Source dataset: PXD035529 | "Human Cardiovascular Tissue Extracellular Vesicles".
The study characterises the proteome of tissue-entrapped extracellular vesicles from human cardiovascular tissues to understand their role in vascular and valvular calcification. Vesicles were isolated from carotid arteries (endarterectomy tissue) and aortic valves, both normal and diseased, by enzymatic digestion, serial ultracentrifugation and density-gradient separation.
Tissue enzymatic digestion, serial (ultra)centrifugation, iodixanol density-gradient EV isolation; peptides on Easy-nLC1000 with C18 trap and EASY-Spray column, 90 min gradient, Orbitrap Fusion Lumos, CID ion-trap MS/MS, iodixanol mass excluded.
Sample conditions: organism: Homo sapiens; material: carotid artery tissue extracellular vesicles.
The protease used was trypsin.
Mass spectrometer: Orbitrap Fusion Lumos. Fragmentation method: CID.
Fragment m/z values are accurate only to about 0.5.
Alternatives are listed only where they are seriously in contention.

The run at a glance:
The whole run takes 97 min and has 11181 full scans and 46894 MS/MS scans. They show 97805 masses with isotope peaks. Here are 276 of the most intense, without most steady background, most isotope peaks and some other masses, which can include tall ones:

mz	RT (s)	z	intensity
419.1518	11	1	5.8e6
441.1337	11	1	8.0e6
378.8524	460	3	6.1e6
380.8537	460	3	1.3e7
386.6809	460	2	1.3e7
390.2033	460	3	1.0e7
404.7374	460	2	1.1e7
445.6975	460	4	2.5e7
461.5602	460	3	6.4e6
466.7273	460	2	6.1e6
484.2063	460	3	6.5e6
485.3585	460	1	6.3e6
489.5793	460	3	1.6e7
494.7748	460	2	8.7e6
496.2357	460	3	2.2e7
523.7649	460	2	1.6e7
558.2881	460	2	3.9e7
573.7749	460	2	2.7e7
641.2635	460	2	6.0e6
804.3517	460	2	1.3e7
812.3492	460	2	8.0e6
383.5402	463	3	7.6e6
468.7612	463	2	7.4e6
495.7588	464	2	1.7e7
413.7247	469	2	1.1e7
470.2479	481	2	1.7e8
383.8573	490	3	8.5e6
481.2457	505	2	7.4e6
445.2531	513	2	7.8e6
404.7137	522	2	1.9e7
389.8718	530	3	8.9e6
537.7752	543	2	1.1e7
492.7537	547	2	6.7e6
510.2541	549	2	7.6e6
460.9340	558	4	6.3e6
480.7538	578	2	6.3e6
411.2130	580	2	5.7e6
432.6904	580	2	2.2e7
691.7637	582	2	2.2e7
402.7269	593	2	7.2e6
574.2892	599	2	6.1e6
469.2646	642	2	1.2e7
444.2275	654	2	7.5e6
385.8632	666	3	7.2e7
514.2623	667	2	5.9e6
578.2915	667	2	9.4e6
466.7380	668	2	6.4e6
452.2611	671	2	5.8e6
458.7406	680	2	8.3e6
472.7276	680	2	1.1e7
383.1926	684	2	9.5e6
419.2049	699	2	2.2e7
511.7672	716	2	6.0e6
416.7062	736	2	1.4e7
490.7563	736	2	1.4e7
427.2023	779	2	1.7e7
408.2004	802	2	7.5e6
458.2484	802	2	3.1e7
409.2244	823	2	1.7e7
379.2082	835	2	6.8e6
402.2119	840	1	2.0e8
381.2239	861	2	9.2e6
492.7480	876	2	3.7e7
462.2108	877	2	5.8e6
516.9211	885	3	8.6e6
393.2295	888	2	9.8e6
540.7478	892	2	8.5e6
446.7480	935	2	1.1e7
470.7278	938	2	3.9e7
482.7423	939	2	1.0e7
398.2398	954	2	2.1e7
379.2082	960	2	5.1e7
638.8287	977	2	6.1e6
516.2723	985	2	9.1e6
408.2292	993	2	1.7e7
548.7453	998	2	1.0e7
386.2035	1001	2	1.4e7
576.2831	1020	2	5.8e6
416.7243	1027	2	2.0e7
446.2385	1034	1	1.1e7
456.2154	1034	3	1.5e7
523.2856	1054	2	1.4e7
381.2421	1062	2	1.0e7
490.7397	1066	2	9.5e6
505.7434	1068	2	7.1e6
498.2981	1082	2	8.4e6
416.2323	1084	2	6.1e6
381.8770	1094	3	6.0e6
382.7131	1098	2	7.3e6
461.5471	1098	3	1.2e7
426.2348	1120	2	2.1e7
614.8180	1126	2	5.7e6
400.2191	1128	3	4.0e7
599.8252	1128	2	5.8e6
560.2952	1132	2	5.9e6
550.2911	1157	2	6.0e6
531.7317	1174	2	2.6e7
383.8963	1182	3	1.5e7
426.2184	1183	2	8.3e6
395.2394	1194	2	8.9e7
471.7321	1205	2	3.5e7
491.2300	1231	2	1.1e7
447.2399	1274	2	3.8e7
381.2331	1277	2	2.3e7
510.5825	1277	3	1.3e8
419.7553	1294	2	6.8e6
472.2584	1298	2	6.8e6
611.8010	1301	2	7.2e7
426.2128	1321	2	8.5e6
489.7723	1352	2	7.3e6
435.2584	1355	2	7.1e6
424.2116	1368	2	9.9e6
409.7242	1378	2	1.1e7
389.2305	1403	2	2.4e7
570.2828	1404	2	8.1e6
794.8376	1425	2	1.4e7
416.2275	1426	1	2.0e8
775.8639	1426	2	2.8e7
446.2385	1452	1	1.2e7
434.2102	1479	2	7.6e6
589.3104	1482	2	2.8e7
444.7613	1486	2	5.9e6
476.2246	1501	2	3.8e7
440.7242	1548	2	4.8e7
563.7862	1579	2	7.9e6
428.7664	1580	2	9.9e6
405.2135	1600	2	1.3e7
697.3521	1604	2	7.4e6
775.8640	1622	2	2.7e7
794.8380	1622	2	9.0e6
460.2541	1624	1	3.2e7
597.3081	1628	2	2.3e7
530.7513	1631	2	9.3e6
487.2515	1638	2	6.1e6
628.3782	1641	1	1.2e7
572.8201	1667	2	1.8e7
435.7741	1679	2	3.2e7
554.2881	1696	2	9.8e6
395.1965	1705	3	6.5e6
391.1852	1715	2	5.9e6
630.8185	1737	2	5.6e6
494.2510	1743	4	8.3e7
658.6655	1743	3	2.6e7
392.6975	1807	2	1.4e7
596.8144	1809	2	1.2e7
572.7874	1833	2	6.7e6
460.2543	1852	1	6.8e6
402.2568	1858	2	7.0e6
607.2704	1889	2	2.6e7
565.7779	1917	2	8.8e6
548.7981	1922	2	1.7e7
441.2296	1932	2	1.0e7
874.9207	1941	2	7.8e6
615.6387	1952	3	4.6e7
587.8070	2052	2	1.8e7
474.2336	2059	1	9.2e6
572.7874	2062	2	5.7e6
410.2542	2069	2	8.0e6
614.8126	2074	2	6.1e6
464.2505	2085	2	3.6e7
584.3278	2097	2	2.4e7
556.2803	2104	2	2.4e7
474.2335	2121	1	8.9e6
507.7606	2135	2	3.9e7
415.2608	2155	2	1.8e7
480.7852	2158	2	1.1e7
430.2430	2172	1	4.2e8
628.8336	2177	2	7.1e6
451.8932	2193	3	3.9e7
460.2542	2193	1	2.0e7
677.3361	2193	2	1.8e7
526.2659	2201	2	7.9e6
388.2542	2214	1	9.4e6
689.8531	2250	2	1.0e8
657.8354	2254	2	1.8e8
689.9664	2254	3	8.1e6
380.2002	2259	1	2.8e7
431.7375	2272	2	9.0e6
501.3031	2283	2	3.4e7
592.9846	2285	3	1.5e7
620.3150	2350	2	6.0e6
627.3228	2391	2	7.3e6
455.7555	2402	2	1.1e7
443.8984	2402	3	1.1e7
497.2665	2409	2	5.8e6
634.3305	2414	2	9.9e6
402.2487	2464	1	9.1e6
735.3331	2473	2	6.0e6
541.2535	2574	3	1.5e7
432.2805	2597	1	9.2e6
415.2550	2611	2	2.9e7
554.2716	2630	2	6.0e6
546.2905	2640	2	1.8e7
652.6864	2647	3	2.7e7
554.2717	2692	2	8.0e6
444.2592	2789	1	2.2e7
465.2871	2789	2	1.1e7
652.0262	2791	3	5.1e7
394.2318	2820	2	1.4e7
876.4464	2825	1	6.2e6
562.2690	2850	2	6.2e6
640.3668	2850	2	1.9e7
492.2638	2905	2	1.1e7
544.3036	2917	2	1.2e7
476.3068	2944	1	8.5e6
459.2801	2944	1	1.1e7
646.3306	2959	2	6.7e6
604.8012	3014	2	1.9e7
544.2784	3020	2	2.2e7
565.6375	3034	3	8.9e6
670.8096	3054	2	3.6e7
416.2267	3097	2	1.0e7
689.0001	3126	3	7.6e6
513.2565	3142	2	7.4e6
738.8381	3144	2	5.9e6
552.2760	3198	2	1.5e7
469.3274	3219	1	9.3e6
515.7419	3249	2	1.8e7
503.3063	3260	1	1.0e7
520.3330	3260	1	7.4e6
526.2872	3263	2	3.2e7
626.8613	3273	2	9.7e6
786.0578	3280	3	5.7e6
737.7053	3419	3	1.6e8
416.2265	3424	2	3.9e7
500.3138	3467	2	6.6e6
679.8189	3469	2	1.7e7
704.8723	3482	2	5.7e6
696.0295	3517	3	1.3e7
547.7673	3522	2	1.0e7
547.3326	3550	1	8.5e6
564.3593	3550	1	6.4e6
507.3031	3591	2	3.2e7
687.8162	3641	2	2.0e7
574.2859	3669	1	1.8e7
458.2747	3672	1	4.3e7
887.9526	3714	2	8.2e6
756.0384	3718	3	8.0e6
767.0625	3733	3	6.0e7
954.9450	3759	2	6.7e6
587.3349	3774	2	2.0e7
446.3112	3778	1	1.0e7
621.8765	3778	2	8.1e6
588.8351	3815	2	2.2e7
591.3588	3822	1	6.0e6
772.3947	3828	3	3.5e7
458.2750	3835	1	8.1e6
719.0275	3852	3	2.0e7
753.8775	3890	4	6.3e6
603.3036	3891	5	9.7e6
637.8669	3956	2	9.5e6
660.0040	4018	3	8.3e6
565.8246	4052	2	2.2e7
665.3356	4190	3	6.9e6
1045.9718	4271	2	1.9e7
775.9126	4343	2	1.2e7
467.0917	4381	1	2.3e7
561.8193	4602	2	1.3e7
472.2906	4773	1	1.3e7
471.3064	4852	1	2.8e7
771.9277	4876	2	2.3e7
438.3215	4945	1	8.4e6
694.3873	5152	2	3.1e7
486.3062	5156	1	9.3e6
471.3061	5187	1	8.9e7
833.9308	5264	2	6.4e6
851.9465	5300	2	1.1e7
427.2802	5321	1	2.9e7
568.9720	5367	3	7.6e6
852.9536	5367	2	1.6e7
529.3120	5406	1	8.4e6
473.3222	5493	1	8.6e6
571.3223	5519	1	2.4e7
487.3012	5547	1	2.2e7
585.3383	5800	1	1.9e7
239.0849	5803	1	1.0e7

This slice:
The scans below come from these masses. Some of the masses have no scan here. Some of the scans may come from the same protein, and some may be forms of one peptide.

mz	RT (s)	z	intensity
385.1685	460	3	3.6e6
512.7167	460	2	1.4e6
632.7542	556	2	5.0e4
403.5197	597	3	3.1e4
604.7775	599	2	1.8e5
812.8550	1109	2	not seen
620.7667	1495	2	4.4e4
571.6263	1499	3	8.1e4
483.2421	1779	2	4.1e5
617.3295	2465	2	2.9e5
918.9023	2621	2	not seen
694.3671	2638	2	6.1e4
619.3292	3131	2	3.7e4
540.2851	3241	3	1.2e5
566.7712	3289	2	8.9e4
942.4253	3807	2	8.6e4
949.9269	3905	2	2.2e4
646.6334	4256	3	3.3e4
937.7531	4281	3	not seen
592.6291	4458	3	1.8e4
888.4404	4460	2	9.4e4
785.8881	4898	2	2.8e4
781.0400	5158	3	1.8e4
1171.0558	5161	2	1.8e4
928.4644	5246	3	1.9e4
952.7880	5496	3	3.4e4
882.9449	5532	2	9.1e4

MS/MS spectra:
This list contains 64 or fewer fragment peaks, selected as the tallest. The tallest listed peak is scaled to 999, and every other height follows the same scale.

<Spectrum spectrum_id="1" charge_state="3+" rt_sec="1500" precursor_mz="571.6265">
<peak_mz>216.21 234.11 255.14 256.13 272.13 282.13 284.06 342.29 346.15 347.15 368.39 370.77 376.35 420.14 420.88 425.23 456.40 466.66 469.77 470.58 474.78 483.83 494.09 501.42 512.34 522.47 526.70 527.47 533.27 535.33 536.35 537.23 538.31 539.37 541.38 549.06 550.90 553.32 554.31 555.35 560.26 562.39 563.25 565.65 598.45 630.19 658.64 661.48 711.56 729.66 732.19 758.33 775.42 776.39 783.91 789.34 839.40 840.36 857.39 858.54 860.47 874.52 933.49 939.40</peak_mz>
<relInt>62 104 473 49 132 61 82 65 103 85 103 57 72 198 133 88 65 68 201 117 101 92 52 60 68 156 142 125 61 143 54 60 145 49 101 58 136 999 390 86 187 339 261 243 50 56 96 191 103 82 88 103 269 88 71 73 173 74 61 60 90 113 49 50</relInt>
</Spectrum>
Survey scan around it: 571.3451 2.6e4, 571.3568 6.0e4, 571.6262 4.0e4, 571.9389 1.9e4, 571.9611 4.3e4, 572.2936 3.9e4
Peak identities:
- b8^2+, 469.77
- b9^2+, 526.70
- b5, 598.45
- y7, 661.48
- b6, 711.56
- y8, 775.42
- y8 isotope, 776.39
- b15^2+, 783.91
- b7, 839.40
- b7 isotope, 840.36
- y9, 874.52
What it could be:
- AHLM[+15.9949]EIQVNGGTVAEK, 65%
- AH[+15.9949]LMEIQVNGGTVAEK, 10%
Source protein: Large ribosomal subunit protein uL3 (RPL3, P39023), if the peptide is right

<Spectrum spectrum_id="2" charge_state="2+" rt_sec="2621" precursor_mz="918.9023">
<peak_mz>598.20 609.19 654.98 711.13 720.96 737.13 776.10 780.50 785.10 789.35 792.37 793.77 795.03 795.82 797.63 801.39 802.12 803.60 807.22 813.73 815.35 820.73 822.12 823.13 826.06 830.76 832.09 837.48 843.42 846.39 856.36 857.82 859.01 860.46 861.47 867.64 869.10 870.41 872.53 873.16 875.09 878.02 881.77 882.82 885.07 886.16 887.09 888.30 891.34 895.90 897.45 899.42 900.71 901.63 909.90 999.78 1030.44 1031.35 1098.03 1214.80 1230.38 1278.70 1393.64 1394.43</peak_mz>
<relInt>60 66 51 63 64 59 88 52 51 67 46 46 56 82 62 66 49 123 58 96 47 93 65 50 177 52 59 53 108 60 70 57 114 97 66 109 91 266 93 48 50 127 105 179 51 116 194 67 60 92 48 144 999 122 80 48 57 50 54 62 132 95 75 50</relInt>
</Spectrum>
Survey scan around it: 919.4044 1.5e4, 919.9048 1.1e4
Peak identities:
- b8-H2O, 789.35
- y7, 801.39
- b8, 807.22
- y16^2+, 826.06
- y9-H2O, 897.45
- precursor-H2O^2+, 909.90
- y10, 1030.44
- y12, 1230.38
- y13, 1393.64
What it could be:
- GEADAM[+31.9898]SLDGGYVYTAGK, 40%
Source protein: Lactotransferrin (LTF, P02788), if the peptide is right

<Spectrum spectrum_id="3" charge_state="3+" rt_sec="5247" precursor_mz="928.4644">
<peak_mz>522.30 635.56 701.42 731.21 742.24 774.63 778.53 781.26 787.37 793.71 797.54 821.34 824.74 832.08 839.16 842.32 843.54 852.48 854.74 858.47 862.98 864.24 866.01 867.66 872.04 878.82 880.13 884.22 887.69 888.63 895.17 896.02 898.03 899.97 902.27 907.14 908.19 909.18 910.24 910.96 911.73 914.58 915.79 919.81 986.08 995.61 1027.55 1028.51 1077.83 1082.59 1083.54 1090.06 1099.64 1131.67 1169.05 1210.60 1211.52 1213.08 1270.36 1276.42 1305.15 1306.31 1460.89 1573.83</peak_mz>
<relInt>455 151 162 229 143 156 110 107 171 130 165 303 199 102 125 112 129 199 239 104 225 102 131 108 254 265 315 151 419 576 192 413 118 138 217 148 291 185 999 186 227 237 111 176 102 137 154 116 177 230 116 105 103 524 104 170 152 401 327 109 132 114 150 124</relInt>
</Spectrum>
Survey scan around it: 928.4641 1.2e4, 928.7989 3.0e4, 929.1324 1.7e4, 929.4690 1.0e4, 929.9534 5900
Peak identities:
- y4, 522.30
- y5, 635.56
- b14^2+, 731.21
- b15-H2O^2+, 778.53
- b15^2+ or a8, 787.37
- y15^2+, 797.54
- y7, 821.34
- y16^2+, 878.82
- b17^2+, 895.17
- b9, 914.58
- y9, 995.61
- b10, 1027.55
- y10, 1082.59
- y10 isotope, 1083.54
- b22^2+, 1131.67
- y11, 1210.60
- y11 isotope, 1211.52
- b23^2+, 1213.08
- b25^2+, 1305.15
- b14, 1460.89
- b15, 1573.83
What it could be:
- VSPETVDSVIM[+31.9898]GNVLQSSSDAIYLAR, 40%
Source protein: 3-ketoacyl-CoA thiolase, mitochondrial (ACAA2, P42765), if the peptide is right

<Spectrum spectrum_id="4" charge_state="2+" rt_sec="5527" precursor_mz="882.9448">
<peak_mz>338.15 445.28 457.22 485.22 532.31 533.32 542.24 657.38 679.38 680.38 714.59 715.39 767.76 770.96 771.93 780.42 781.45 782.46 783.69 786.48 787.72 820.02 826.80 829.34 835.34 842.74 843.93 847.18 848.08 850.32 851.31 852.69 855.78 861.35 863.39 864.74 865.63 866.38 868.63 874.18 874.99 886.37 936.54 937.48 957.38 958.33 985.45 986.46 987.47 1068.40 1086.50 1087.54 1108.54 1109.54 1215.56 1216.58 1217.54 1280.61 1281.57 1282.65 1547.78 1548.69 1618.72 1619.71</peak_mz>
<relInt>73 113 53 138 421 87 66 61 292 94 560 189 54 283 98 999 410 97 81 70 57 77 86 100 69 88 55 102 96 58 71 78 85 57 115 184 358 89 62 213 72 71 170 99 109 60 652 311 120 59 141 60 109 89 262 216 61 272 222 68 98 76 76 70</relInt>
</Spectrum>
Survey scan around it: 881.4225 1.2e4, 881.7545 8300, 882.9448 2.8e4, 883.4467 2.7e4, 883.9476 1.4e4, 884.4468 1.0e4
Peak identities:
- b3, 338.15
- y4, 445.28
- a4, 457.22
- b4, 485.22
- y5, 532.31
- y5 isotope, 533.32
- b5, 542.24
- b6, 657.38
- y6, 679.38
- y6 isotope, 680.38
- y14^2+, 714.59
- y15^2+, 770.96
- y7, 780.42
- y7 isotope, 781.45
- b8, 829.34
- y8-H2O, 861.35
- precursor-H2O^2+, 874.18
- b9, 886.37
- y9, 936.54
- y9 isotope, 937.48
- b10, 985.45
- b10 isotope, 986.46
- b11-H2O, 1068.40
- b11, 1086.50
- b11 isotope, 1087.54
- y11, 1108.54
- y11 isotope, 1109.54
- b12-H2O, 1215.56
- y13, 1280.61
- y13 isotope, 1281.57
- b15, 1547.78
- b15 isotope, 1548.69
- b16, 1618.72
- b16 isotope, 1619.71
What it could be:
- [-17.0265]-QILFGDGDGVTFSNLAK, 99%
Source protein: Neutral metalloproteinase (nprA, A0A0S3Q276, Hathewaya histolytica)

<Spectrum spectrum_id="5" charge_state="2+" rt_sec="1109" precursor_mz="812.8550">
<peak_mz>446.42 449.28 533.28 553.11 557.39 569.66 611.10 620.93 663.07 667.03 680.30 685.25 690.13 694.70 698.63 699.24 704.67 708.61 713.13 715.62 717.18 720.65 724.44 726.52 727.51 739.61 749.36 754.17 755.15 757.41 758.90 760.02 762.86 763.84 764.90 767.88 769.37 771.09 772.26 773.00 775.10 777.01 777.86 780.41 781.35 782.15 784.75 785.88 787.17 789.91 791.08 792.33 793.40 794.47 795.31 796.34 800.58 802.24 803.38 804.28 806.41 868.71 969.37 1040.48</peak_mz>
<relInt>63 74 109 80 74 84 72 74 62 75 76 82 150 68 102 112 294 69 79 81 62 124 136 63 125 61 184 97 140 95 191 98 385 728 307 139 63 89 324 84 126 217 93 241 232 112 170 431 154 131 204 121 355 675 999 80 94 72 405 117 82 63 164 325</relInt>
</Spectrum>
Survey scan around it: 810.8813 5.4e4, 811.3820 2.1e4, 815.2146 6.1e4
Peak identities:
- y5, 533.28
- a5, 557.39
- y7, 749.36
- b7-NH3, 802.24
- precursor-H2O^2+, 803.38
- y8, 806.41
- y9, 969.37
- y10, 1040.48
What it could be:
- VEQDLAM[+31.9898]GTDAEGEK, 35%
Source protein: Syntaxin-binding protein 1 (STXBP1, P61764), if the peptide is right

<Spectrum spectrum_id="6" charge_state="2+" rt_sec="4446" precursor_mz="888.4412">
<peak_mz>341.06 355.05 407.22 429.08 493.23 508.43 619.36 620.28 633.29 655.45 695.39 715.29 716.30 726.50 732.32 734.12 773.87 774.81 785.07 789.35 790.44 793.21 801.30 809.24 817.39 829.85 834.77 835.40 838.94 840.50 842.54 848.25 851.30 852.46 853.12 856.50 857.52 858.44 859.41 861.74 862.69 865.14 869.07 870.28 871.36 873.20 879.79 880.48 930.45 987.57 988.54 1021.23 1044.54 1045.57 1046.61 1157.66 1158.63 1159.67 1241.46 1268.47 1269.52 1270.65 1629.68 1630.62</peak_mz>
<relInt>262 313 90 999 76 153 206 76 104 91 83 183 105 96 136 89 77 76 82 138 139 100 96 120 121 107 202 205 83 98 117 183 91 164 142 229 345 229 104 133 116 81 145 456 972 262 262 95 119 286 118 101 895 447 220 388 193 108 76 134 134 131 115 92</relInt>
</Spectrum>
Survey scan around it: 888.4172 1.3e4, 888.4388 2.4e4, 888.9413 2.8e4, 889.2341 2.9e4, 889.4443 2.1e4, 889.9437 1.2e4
Peak identities:
- y3, 407.22
- y4, 508.43
- b5, 619.36
- b5 isotope, 620.28
- y5, 655.45
- b6-NH3, 715.29
- b6-NH3 isotope, 716.30
- y6, 726.50
- b6, 732.32
- b7, 789.35
- y15^2+, 838.94
- y7-NH3, 856.50
- precursor-H2O^2+, 879.79
- y8, 930.45
- y9, 987.57
- y9 isotope, 988.54
- y10, 1044.54
- y10 isotope, 1045.57
- y11, 1157.66
- y11 isotope, 1158.63
- b12, 1268.47
- b12 isotope, 1269.52
- b15, 1629.68
- b15 isotope, 1630.62
What it could be:
- VNEM[+31.9898]IIGGGM[+15.9949]AFTFLK, 85%
Source protein: Phosphoglycerate kinase 1 (PGK1, P00558)

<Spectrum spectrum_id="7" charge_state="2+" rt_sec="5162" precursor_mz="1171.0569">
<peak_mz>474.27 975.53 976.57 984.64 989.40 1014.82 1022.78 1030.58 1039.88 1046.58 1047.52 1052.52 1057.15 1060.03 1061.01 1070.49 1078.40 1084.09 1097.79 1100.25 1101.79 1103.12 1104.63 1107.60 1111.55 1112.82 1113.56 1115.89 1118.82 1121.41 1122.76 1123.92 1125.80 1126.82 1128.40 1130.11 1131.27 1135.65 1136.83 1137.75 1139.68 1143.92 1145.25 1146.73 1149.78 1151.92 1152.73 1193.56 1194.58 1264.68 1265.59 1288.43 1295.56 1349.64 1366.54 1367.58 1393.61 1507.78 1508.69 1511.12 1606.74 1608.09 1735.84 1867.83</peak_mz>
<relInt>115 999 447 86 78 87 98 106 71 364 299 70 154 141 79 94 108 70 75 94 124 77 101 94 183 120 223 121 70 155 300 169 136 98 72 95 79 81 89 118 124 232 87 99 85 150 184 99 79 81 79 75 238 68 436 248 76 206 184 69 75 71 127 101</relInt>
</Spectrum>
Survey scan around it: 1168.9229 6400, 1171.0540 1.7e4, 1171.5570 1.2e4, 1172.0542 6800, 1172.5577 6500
Peak identities:
- y4, 474.27
- y8, 975.53
- y8 isotope, 976.57
- y9, 1046.58
- y9 isotope, 1047.52
- y19-H2O^2+, 1104.63
- y19^2+, 1113.56
- y10, 1193.56
- y10 isotope, 1194.58
- y11, 1264.68
- y11 isotope, 1265.59
- b11, 1295.56
- b12-NH3, 1349.64
- b12, 1366.54
- b12 isotope, 1367.58
- y12, 1393.61
- y13, 1507.78
- y13 isotope, 1508.69
- y14, 1606.74
- y15, 1735.84
- b16, 1867.83
What it could be:
- DM[+31.9898]DLVEVNEAFAPQYLAVER, 85%
Source protein: 3-ketoacyl-CoA thiolase, mitochondrial (ACAA2, P42765)

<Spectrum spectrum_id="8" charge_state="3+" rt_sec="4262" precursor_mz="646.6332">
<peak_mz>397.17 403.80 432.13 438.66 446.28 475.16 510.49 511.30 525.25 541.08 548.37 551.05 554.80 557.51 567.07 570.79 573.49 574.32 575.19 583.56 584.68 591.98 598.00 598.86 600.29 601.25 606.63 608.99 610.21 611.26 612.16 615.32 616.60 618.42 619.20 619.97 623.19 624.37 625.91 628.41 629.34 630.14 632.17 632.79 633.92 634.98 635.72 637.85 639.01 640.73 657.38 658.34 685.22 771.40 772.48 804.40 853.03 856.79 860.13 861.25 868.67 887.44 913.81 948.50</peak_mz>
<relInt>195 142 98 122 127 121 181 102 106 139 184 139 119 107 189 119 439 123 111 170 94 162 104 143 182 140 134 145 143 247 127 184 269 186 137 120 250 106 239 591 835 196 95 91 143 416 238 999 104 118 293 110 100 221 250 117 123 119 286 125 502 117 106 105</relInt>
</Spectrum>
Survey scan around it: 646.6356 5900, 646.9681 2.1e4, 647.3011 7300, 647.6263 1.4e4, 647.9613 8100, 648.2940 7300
Peak identities:
- y3 or b4, 397.17
- y5, 657.38
- y5 isotope, 658.34
- y13^2+ or b14^2+, 771.40
- y6, 804.40
- b15^2+, 853.03
- y15^2+, 868.67
- y8, 948.50
What it could be:
- TTPPM[+31.9898]LDSDGSFFLYSK, 50%
Source protein: Immunoglobulin heavy constant gamma 2 (IGHG2, P01859) (or a close relative), if the peptide is right

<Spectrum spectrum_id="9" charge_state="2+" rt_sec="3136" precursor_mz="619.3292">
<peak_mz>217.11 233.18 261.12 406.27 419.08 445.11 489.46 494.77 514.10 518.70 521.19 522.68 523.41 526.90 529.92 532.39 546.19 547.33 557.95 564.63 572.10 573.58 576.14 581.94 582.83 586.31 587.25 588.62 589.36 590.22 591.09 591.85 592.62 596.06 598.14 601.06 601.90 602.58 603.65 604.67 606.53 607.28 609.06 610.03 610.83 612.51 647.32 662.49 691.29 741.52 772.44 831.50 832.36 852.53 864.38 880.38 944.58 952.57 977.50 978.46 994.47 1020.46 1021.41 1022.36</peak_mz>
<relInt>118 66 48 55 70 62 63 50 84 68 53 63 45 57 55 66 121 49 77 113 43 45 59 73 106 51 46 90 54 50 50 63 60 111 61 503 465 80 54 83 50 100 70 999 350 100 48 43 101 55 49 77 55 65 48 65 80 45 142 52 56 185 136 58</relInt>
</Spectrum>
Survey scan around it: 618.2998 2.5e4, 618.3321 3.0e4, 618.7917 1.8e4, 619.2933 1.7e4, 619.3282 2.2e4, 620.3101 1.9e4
Peak identities:
- a2, 233.18
- b2, 261.12
- precursor-H2O^2+, 610.03
- y7, 864.38
- b7, 880.38
- y8, 977.50
- y8 isotope, 978.46
- b8, 994.47
What it could be:
- LFLTM[+31.9898]EINPK, 25%
Source protein: Cytoplasmic dynein 1 heavy chain 1 (DYNC1H1, Q14204), if the peptide is right

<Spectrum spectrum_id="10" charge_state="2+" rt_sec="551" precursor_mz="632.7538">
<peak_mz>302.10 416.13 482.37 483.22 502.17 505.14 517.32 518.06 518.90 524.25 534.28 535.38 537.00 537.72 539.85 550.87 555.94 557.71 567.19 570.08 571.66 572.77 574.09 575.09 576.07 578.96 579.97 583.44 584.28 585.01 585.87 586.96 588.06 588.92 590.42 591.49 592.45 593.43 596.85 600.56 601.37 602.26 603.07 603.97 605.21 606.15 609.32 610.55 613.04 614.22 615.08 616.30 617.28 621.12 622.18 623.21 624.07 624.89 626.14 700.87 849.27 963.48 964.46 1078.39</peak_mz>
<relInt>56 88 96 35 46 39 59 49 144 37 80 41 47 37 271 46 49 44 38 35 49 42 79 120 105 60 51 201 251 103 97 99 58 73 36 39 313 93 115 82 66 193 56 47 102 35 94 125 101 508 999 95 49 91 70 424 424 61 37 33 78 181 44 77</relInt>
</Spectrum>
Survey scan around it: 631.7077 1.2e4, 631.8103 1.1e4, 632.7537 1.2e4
Peak identities:
- b3, 302.10
- y4, 416.13
- y9^2+ or b5-H2O, 482.37
- y10^2+, 539.85
- y6-H2O, 584.28
- y6, 602.26
- y6 isotope, 603.07
- precursor-H2O^2+, 624.07
- y9, 963.48
- y9 isotope, 964.46
- y10, 1078.39
What it could be:
- ADDPTM[+31.9898]GEGPDK, 40%
Source protein: Syntaxin-binding protein 1 (STXBP1, P61764), if the peptide is right

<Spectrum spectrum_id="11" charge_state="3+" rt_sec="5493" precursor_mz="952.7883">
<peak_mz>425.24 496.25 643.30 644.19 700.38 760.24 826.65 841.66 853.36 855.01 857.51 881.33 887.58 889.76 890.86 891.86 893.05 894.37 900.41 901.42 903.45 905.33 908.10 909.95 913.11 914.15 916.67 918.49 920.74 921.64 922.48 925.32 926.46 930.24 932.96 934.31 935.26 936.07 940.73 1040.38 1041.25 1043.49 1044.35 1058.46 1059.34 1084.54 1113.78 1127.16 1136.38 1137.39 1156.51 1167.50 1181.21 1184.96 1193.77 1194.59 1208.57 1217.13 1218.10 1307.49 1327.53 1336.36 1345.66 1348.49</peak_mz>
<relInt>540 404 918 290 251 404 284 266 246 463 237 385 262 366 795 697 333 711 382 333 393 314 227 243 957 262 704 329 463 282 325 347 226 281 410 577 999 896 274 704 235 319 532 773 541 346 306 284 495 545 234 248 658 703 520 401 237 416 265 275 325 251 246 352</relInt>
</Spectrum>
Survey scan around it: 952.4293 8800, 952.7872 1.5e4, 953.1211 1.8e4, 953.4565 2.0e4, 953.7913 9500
Peak identities:
- y3, 425.24
- y4, 496.25
- y5, 643.30
- y5 isotope, 644.19
- b8, 857.51
- y7, 900.41
- b10 or b20^2+, 1043.49
- y9, 1058.46
- y9 isotope, 1059.34
- y21-H2O^2+, 1127.16
- y21^2+, 1136.38
- b11, 1156.51
- b22^2+, 1181.21
- y22^2+, 1193.77
- y24^2+, 1307.49
- y12, 1345.66
What it could be:
- EIEVDSSPSVLEILDTAGTEQFASM[+31.9898]R, 85%
Source protein: Ras-related protein Rap-2b (RAP2B, P61225) (or a close relative)

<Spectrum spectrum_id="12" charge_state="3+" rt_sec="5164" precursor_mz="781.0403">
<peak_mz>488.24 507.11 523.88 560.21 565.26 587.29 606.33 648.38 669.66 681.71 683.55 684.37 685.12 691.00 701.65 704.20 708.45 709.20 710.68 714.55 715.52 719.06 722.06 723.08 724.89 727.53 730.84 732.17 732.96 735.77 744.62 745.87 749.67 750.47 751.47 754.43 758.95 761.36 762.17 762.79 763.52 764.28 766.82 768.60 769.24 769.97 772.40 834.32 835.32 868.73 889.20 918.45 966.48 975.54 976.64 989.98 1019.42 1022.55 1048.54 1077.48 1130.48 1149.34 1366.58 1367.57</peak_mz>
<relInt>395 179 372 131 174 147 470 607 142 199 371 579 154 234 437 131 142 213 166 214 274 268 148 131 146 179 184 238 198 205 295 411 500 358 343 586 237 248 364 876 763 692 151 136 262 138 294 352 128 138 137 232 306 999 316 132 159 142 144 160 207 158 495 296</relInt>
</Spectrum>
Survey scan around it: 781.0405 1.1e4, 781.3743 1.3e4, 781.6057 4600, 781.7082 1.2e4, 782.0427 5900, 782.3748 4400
Peak identities:
- y8^2+, 488.24
- b4, 507.11
- y9^2+, 523.88
- y5, 587.29
- b5, 606.33
- b11^2+, 648.38
- y6, 750.47
- y13^2+, 754.43
- b7, 834.32
- b7 isotope, 835.32
- y15^2+, 868.73
- y16^2+, 918.45
- y8, 975.54
- y8 isotope, 976.64
- b18^2+, 1019.42
- b9, 1077.48
- b10-H2O, 1130.48
- b12, 1366.58
- b12 isotope, 1367.57
What it could be:
- DM[+31.9898]DLVEVNEAFAPQYLAVER, 35%
Source protein: 3-ketoacyl-CoA thiolase, mitochondrial (ACAA2, P42765), if the peptide is right

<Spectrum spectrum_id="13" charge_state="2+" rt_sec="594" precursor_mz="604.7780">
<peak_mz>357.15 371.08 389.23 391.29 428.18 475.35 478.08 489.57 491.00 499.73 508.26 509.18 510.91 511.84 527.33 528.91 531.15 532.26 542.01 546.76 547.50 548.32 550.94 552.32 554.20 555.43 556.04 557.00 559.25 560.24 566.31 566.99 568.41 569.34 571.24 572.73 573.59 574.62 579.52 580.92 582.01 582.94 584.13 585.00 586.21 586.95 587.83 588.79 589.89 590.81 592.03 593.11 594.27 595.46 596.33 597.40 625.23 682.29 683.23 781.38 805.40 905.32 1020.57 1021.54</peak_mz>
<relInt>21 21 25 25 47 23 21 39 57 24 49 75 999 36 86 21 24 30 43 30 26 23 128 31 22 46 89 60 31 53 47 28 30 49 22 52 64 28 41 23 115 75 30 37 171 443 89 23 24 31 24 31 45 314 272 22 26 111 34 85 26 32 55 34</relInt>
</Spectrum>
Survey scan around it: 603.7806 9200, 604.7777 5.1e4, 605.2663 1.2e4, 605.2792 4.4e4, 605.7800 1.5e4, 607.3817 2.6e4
Peak identities:
- b4, 357.15
- b5, 428.18
- y10^2+, 510.91
- b6, 527.33
- y4, 554.20
- b7-H2O, 566.31
- precursor-H2O^2+, 595.46
- y5, 625.23
- y6, 682.29
- y6 isotope, 683.23
- y7, 781.38
- y10, 1020.57
- y10 isotope, 1021.54
What it could be:
- STPAAVGAM[+31.9898]EDK, 85%
Source protein: Testin (TES, Q9UGI8)

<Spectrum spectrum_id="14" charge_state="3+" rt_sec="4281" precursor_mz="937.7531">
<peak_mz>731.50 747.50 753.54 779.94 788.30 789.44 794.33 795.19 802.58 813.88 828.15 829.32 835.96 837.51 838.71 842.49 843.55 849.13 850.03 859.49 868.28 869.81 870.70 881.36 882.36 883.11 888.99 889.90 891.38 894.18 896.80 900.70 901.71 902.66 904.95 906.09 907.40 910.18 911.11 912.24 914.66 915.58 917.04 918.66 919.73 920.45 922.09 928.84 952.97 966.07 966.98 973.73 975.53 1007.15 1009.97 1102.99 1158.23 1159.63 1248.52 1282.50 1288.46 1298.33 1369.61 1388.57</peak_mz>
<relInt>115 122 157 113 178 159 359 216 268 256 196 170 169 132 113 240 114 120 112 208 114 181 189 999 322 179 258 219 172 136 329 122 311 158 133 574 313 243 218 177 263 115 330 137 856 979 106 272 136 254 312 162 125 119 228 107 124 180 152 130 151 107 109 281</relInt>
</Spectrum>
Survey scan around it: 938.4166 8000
Peak identities:
- y6, 794.33
- y6 isotope, 795.19
- y7, 881.36
- y7 isotope, 882.36
- b16-H2O^2+, 907.40
- b17^2+, 966.07
- b10, 1159.63
- b11, 1288.46
What it could be:
- TQPVTFDEIQEVEEEGVSPM[+31.9898]EEEK, 35%
Source protein: Uncharacterized protein C11orf96 (C11orf96, Q7Z7L8), if the peptide is right

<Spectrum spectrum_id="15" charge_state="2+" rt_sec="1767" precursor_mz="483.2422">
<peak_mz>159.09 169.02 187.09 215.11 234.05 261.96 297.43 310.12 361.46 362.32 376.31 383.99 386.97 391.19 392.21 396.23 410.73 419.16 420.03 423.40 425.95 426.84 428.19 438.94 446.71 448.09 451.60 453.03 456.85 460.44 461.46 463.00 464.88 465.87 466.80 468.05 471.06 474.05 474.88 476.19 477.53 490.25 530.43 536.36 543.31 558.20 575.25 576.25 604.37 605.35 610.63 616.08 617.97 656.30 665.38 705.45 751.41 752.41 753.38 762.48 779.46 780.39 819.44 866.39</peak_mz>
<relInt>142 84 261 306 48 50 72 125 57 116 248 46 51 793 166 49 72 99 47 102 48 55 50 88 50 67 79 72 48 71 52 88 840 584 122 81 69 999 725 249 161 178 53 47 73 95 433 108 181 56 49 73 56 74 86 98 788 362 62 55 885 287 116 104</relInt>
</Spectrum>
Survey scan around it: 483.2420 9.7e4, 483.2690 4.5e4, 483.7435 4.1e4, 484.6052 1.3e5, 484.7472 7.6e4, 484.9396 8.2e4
Peak identities:
- a2, 187.09
- b2, 215.11
- b3, 362.32
- y6^2+, 376.31
- y3, 391.19
- y3 isotope, 392.21
- precursor-H2O^2+, 474.05
- b4, 476.19
- y4, 490.25
- b5-NH3, 558.20
- b5, 575.25
- b5 isotope, 576.25
- y5, 604.37
- y5 isotope, 605.35
- y6, 751.41
- y6 isotope, 752.41
- b7, 819.44
- y7, 866.39
What it could be:
- VDFNVPM[+15.9949]K, 70%
Source protein: Phosphoglycerate kinase 1 (PGK1, P00558) (or a close relative), if the peptide is right

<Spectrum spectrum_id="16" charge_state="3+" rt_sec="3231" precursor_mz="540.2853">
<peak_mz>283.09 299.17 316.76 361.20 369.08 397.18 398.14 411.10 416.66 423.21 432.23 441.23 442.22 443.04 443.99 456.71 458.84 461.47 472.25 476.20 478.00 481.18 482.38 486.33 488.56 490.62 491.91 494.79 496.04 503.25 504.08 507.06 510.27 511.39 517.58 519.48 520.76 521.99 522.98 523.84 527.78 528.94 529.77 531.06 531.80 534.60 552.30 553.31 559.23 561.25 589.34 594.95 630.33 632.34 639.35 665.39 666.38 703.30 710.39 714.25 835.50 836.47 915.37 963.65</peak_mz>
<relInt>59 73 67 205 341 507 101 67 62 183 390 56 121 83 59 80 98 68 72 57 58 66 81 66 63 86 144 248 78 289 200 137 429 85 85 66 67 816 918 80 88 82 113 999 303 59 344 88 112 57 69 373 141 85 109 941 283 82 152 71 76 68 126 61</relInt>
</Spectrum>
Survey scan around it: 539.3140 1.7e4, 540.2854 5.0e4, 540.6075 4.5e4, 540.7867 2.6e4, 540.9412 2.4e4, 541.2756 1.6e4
Peak identities:
- b12^2+, 529.77
- y11^2+, 531.06
- b6 or y12^2+, 559.23
- b7, 630.33
- y8, 835.50
What it could be:
- LSSLTGAPGTTAVSSNR, 90%
Source protein: Uncharacterized protein FLJ40521 (Q8N7P7)

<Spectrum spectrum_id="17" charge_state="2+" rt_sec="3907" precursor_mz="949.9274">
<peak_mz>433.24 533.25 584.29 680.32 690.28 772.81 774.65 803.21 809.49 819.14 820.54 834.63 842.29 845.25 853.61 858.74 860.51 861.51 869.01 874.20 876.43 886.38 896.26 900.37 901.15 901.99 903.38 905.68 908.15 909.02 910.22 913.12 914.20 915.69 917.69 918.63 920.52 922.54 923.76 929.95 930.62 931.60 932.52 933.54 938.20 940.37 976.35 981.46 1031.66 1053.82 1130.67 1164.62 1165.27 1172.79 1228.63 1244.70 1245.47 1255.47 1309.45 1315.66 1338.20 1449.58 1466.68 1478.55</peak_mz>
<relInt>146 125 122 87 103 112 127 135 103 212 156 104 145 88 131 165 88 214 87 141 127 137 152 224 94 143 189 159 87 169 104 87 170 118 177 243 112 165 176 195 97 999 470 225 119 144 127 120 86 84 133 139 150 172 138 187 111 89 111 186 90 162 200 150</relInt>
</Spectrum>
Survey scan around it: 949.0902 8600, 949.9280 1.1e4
Peak identities:
- y3, 433.24
- b4, 584.29
- y7-NH3, 886.38
- y7, 903.38
- y9, 1130.67
- y10, 1244.70
- y11, 1315.66
- b12-NH3, 1449.58
- b12, 1466.68
- y12, 1478.55
What it could be:
- M[+31.9898]EQYANNLEELVEER, 40%
Source protein: Atrial natriuretic peptide receptor 1 (NPR1, P16066), if the peptide is right

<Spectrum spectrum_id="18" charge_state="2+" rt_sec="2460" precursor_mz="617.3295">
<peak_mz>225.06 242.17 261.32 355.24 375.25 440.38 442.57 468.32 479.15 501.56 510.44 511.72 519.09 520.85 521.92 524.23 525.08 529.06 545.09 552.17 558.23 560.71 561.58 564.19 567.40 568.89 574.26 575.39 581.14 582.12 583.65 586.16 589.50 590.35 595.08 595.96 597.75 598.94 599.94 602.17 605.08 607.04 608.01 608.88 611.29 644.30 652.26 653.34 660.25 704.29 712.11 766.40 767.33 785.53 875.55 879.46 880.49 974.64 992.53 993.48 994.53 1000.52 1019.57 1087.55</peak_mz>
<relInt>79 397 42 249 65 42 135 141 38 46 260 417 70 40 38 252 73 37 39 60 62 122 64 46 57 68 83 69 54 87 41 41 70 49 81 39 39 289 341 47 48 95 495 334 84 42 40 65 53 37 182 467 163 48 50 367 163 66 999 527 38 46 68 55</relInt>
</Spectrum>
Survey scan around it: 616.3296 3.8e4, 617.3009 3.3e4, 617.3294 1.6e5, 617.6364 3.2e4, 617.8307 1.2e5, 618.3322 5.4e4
Peak identities:
- b2-NH3, 225.06
- b2, 242.17
- b3, 355.24
- y3, 375.25
- b4, 468.32
- y9^2+, 560.71
- precursor-H2O^2+, 608.01
- y5, 652.26
- y6, 766.40
- y6 isotope, 767.33
- y7, 879.46
- y7 isotope, 880.49
- y8, 992.53
- y8 isotope, 993.48
- b9, 1087.55
What it could be:
- IQLINNM[+31.9898]LDK, 90%
Source protein: Phosphoglycerate kinase 1 (PGK1, P00558)

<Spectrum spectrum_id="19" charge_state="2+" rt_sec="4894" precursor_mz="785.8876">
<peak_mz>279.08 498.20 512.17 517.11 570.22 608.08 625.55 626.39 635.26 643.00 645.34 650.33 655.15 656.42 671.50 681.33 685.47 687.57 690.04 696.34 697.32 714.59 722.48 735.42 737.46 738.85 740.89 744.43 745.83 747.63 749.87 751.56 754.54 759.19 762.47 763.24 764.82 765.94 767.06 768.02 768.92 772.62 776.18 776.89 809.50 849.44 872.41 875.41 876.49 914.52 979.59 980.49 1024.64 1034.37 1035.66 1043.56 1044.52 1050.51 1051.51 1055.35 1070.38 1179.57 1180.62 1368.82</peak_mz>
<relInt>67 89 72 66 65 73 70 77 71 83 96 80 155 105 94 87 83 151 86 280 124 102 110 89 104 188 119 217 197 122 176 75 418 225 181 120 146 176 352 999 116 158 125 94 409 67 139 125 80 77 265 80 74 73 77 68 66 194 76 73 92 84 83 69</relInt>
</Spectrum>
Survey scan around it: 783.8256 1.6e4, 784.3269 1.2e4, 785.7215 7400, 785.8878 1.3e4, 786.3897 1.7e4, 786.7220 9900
Peak identities:
- b2, 279.08
- y6, 696.34
- y6 isotope, 697.32
- b7-H2O, 744.43
- b7, 762.47
- precursor-H2O^2+, 776.89
- y7, 809.50
- b8, 875.41
- b8 isotope, 876.49
- y9, 979.59
- y9 isotope, 980.49
- y10, 1050.51
- y10 isotope, 1051.51
- y11, 1179.57
What it could be:
- DM[+31.9898]LEAGILDTYLGK, 40%
Source protein: T-complex protein 1 subunit theta (CCT8, P50990), if the peptide is right

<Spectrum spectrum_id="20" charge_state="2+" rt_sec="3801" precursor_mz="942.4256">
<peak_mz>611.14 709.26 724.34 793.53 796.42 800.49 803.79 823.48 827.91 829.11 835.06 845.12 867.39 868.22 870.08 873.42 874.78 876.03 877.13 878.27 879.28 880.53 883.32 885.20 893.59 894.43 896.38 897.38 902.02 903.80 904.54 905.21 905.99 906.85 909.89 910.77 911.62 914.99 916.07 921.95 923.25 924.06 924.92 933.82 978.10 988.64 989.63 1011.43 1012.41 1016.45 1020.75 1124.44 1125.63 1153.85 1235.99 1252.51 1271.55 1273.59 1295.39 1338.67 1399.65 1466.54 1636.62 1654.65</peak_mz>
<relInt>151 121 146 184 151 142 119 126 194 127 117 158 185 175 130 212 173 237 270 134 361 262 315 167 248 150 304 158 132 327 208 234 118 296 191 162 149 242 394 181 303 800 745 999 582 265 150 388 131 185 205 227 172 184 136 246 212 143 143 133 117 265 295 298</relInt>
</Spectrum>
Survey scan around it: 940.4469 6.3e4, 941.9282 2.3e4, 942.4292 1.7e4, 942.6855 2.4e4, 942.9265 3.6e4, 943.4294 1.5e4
Peak identities: no assignments
What it could be: no peptide assigned

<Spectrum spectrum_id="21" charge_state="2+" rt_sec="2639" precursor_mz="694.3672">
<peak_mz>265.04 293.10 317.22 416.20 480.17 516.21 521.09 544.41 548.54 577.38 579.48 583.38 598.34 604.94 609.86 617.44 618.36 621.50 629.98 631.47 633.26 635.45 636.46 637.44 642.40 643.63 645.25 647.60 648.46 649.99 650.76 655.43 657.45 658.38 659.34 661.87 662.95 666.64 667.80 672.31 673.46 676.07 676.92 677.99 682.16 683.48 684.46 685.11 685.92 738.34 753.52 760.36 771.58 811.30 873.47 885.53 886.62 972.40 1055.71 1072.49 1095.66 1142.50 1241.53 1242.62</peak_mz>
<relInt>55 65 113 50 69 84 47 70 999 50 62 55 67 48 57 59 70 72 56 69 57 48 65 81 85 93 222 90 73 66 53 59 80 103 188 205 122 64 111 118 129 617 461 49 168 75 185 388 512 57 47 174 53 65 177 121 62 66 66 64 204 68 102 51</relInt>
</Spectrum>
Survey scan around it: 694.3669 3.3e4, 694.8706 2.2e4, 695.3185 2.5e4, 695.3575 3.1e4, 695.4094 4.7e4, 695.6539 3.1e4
Peak identities:
- a2, 265.04
- b2, 293.10
- y3, 317.22
- y4, 416.20
- y5, 544.41
- y10^2+, 548.54
- b5, 617.44
- y6, 657.45
- precursor-H2O^2+, 685.11
- y7-H2O, 753.52
- y7, 771.58
- y8, 885.53
- y8 isotope, 886.62
- b8, 972.40
- y10, 1095.66
- b10, 1142.50
- b11, 1241.53
- b11 isotope, 1242.62
What it could be:
- M[+31.9898]EPLNNLQVAVK, 90%
Source protein: AP-1 complex subunit beta-1 (AP1B1, Q10567) (or a close relative)

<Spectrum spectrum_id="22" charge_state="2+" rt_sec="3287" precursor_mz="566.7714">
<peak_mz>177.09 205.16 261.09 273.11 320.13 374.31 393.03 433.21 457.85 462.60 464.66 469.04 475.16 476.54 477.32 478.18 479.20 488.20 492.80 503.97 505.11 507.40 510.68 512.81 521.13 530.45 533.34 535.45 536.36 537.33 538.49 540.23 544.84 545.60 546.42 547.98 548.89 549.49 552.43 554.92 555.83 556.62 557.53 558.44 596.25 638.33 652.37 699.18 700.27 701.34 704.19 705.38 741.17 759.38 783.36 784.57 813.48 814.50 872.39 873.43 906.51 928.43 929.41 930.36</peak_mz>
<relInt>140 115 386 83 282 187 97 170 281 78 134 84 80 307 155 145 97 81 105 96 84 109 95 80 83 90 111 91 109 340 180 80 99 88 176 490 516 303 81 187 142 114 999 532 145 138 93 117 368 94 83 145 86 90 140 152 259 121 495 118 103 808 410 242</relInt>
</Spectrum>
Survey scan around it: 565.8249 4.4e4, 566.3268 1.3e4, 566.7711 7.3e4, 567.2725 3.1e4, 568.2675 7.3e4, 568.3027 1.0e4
Peak identities:
- a2, 177.09
- b2, 205.16
- y3, 261.09
- b3, 320.13
- y4, 374.31
- b4, 433.21
- y5, 537.33
- precursor-H2O^2+, 557.53
- b5, 596.25
- y6, 700.27
- y6 isotope, 701.34
- b6, 759.38
- y7, 813.48
- y7 isotope, 814.50
- b7, 872.39
- b7 isotope, 873.43
- y8, 928.43
What it could be:
- GFDLM[+31.9898]YIGGK, 90%
Source protein: Nephronectin (NPNT, Q6UXI9)

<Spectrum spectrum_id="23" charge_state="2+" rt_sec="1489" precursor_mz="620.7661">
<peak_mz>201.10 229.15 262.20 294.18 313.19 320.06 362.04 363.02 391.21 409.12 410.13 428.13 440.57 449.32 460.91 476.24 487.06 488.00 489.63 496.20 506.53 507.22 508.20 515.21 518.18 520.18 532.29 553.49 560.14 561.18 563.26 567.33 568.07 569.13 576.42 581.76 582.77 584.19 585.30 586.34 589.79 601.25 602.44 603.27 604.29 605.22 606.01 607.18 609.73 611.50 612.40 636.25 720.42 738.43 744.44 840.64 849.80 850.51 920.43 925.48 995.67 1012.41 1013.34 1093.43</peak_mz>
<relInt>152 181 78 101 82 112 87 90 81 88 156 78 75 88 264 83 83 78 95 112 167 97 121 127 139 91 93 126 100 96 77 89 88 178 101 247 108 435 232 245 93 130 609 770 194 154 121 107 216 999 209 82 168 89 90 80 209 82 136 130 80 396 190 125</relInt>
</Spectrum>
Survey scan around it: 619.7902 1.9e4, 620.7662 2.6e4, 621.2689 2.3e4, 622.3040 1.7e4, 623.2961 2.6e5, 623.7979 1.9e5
Peak identities:
- a2, 201.10
- b2, 229.15
- y2, 262.20
- y3, 391.21
- y9^2+, 563.26
- precursor-H2O^2+, 611.50
- b5, 636.25
- y6, 720.42
- b7, 850.51
- y8, 1012.41
- y8 isotope, 1013.34
What it could be:
- DIM[+31.9898]EDTIEDK, 90%
Source protein: Syntaxin-binding protein 1 (STXBP1, P61764)

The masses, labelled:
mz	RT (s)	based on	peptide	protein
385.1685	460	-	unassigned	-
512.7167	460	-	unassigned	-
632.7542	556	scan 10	ADDPTM[+31.9898]GEGPDK (only a guess)	STXBP1, if the peptide is right
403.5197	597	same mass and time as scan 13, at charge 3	STPAAVGAM[+31.9898]EDK	TES
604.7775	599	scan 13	STPAAVGAM[+31.9898]EDK	TES
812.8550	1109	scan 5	VEQDLAM[+31.9898]GTDAEGEK (only a guess)	STXBP1, if the peptide is right
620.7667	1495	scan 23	DIM[+31.9898]EDTIEDK	STXBP1
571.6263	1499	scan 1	AHLM[+15.9949]EIQVNGGTVAEK (uncertain)	RPL3, if the peptide is right
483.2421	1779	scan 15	VDFNVPM[+15.9949]K (uncertain)	PGK1 (or a close relative), if the peptide is right
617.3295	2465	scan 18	IQLINNM[+31.9898]LDK	PGK1
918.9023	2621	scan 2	GEADAM[+31.9898]SLDGGYVYTAGK (only a guess)	LTF, if the peptide is right
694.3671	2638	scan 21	M[+31.9898]EPLNNLQVAVK	AP1B1 (or a close relative)
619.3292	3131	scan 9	LFLTM[+31.9898]EINPK (only a guess)	DYNC1H1, if the peptide is right
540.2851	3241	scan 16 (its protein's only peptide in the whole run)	LSSLTGAPGTTAVSSNR	Uncharacterized protein FLJ40521 (Q8N7P7) (rests on one peptide)
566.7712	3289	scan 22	GFDLM[+31.9898]YIGGK	NPNT
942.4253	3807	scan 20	unassigned	-
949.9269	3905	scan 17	M[+31.9898]EQYANNLEELVEER (only a guess)	NPR1, if the peptide is right
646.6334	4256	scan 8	TTPPM[+31.9898]LDSDGSFFLYSK (only a guess)	IGHG2 (or a close relative), if the peptide is right
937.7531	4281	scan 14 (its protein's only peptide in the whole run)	TQPVTFDEIQEVEEEGVSPM[+31.9898]EEEK (only a guess)	C11orf96, if the peptide is right (rests on one peptide)
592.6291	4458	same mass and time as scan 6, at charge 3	VNEM[+31.9898]IIGGGM[+15.9949]AFTFLK	PGK1
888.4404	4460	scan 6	VNEM[+31.9898]IIGGGM[+15.9949]AFTFLK	PGK1
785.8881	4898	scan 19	DM[+31.9898]LEAGILDTYLGK (only a guess)	CCT8, if the peptide is right
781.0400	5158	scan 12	DM[+31.9898]DLVEVNEAFAPQYLAVER (only a guess)	ACAA2, if the peptide is right
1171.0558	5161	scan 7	DM[+31.9898]DLVEVNEAFAPQYLAVER	ACAA2
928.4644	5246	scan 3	VSPETVDSVIM[+31.9898]GNVLQSSSDAIYLAR (only a guess)	ACAA2, if the peptide is right
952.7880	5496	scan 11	EIEVDSSPSVLEILDTAGTEQFASM[+31.9898]R	RAP2B (or a close relative)
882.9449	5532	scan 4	[-17.0265]-QILFGDGDGVTFSNLAK	nprA

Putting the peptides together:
- Scans 6 and 18: 2 peptides of Phosphoglycerate kinase 1 (PGK1, P00558). These scans cover residues 221-246 of its 417 residues. Scan 15 may belong here too.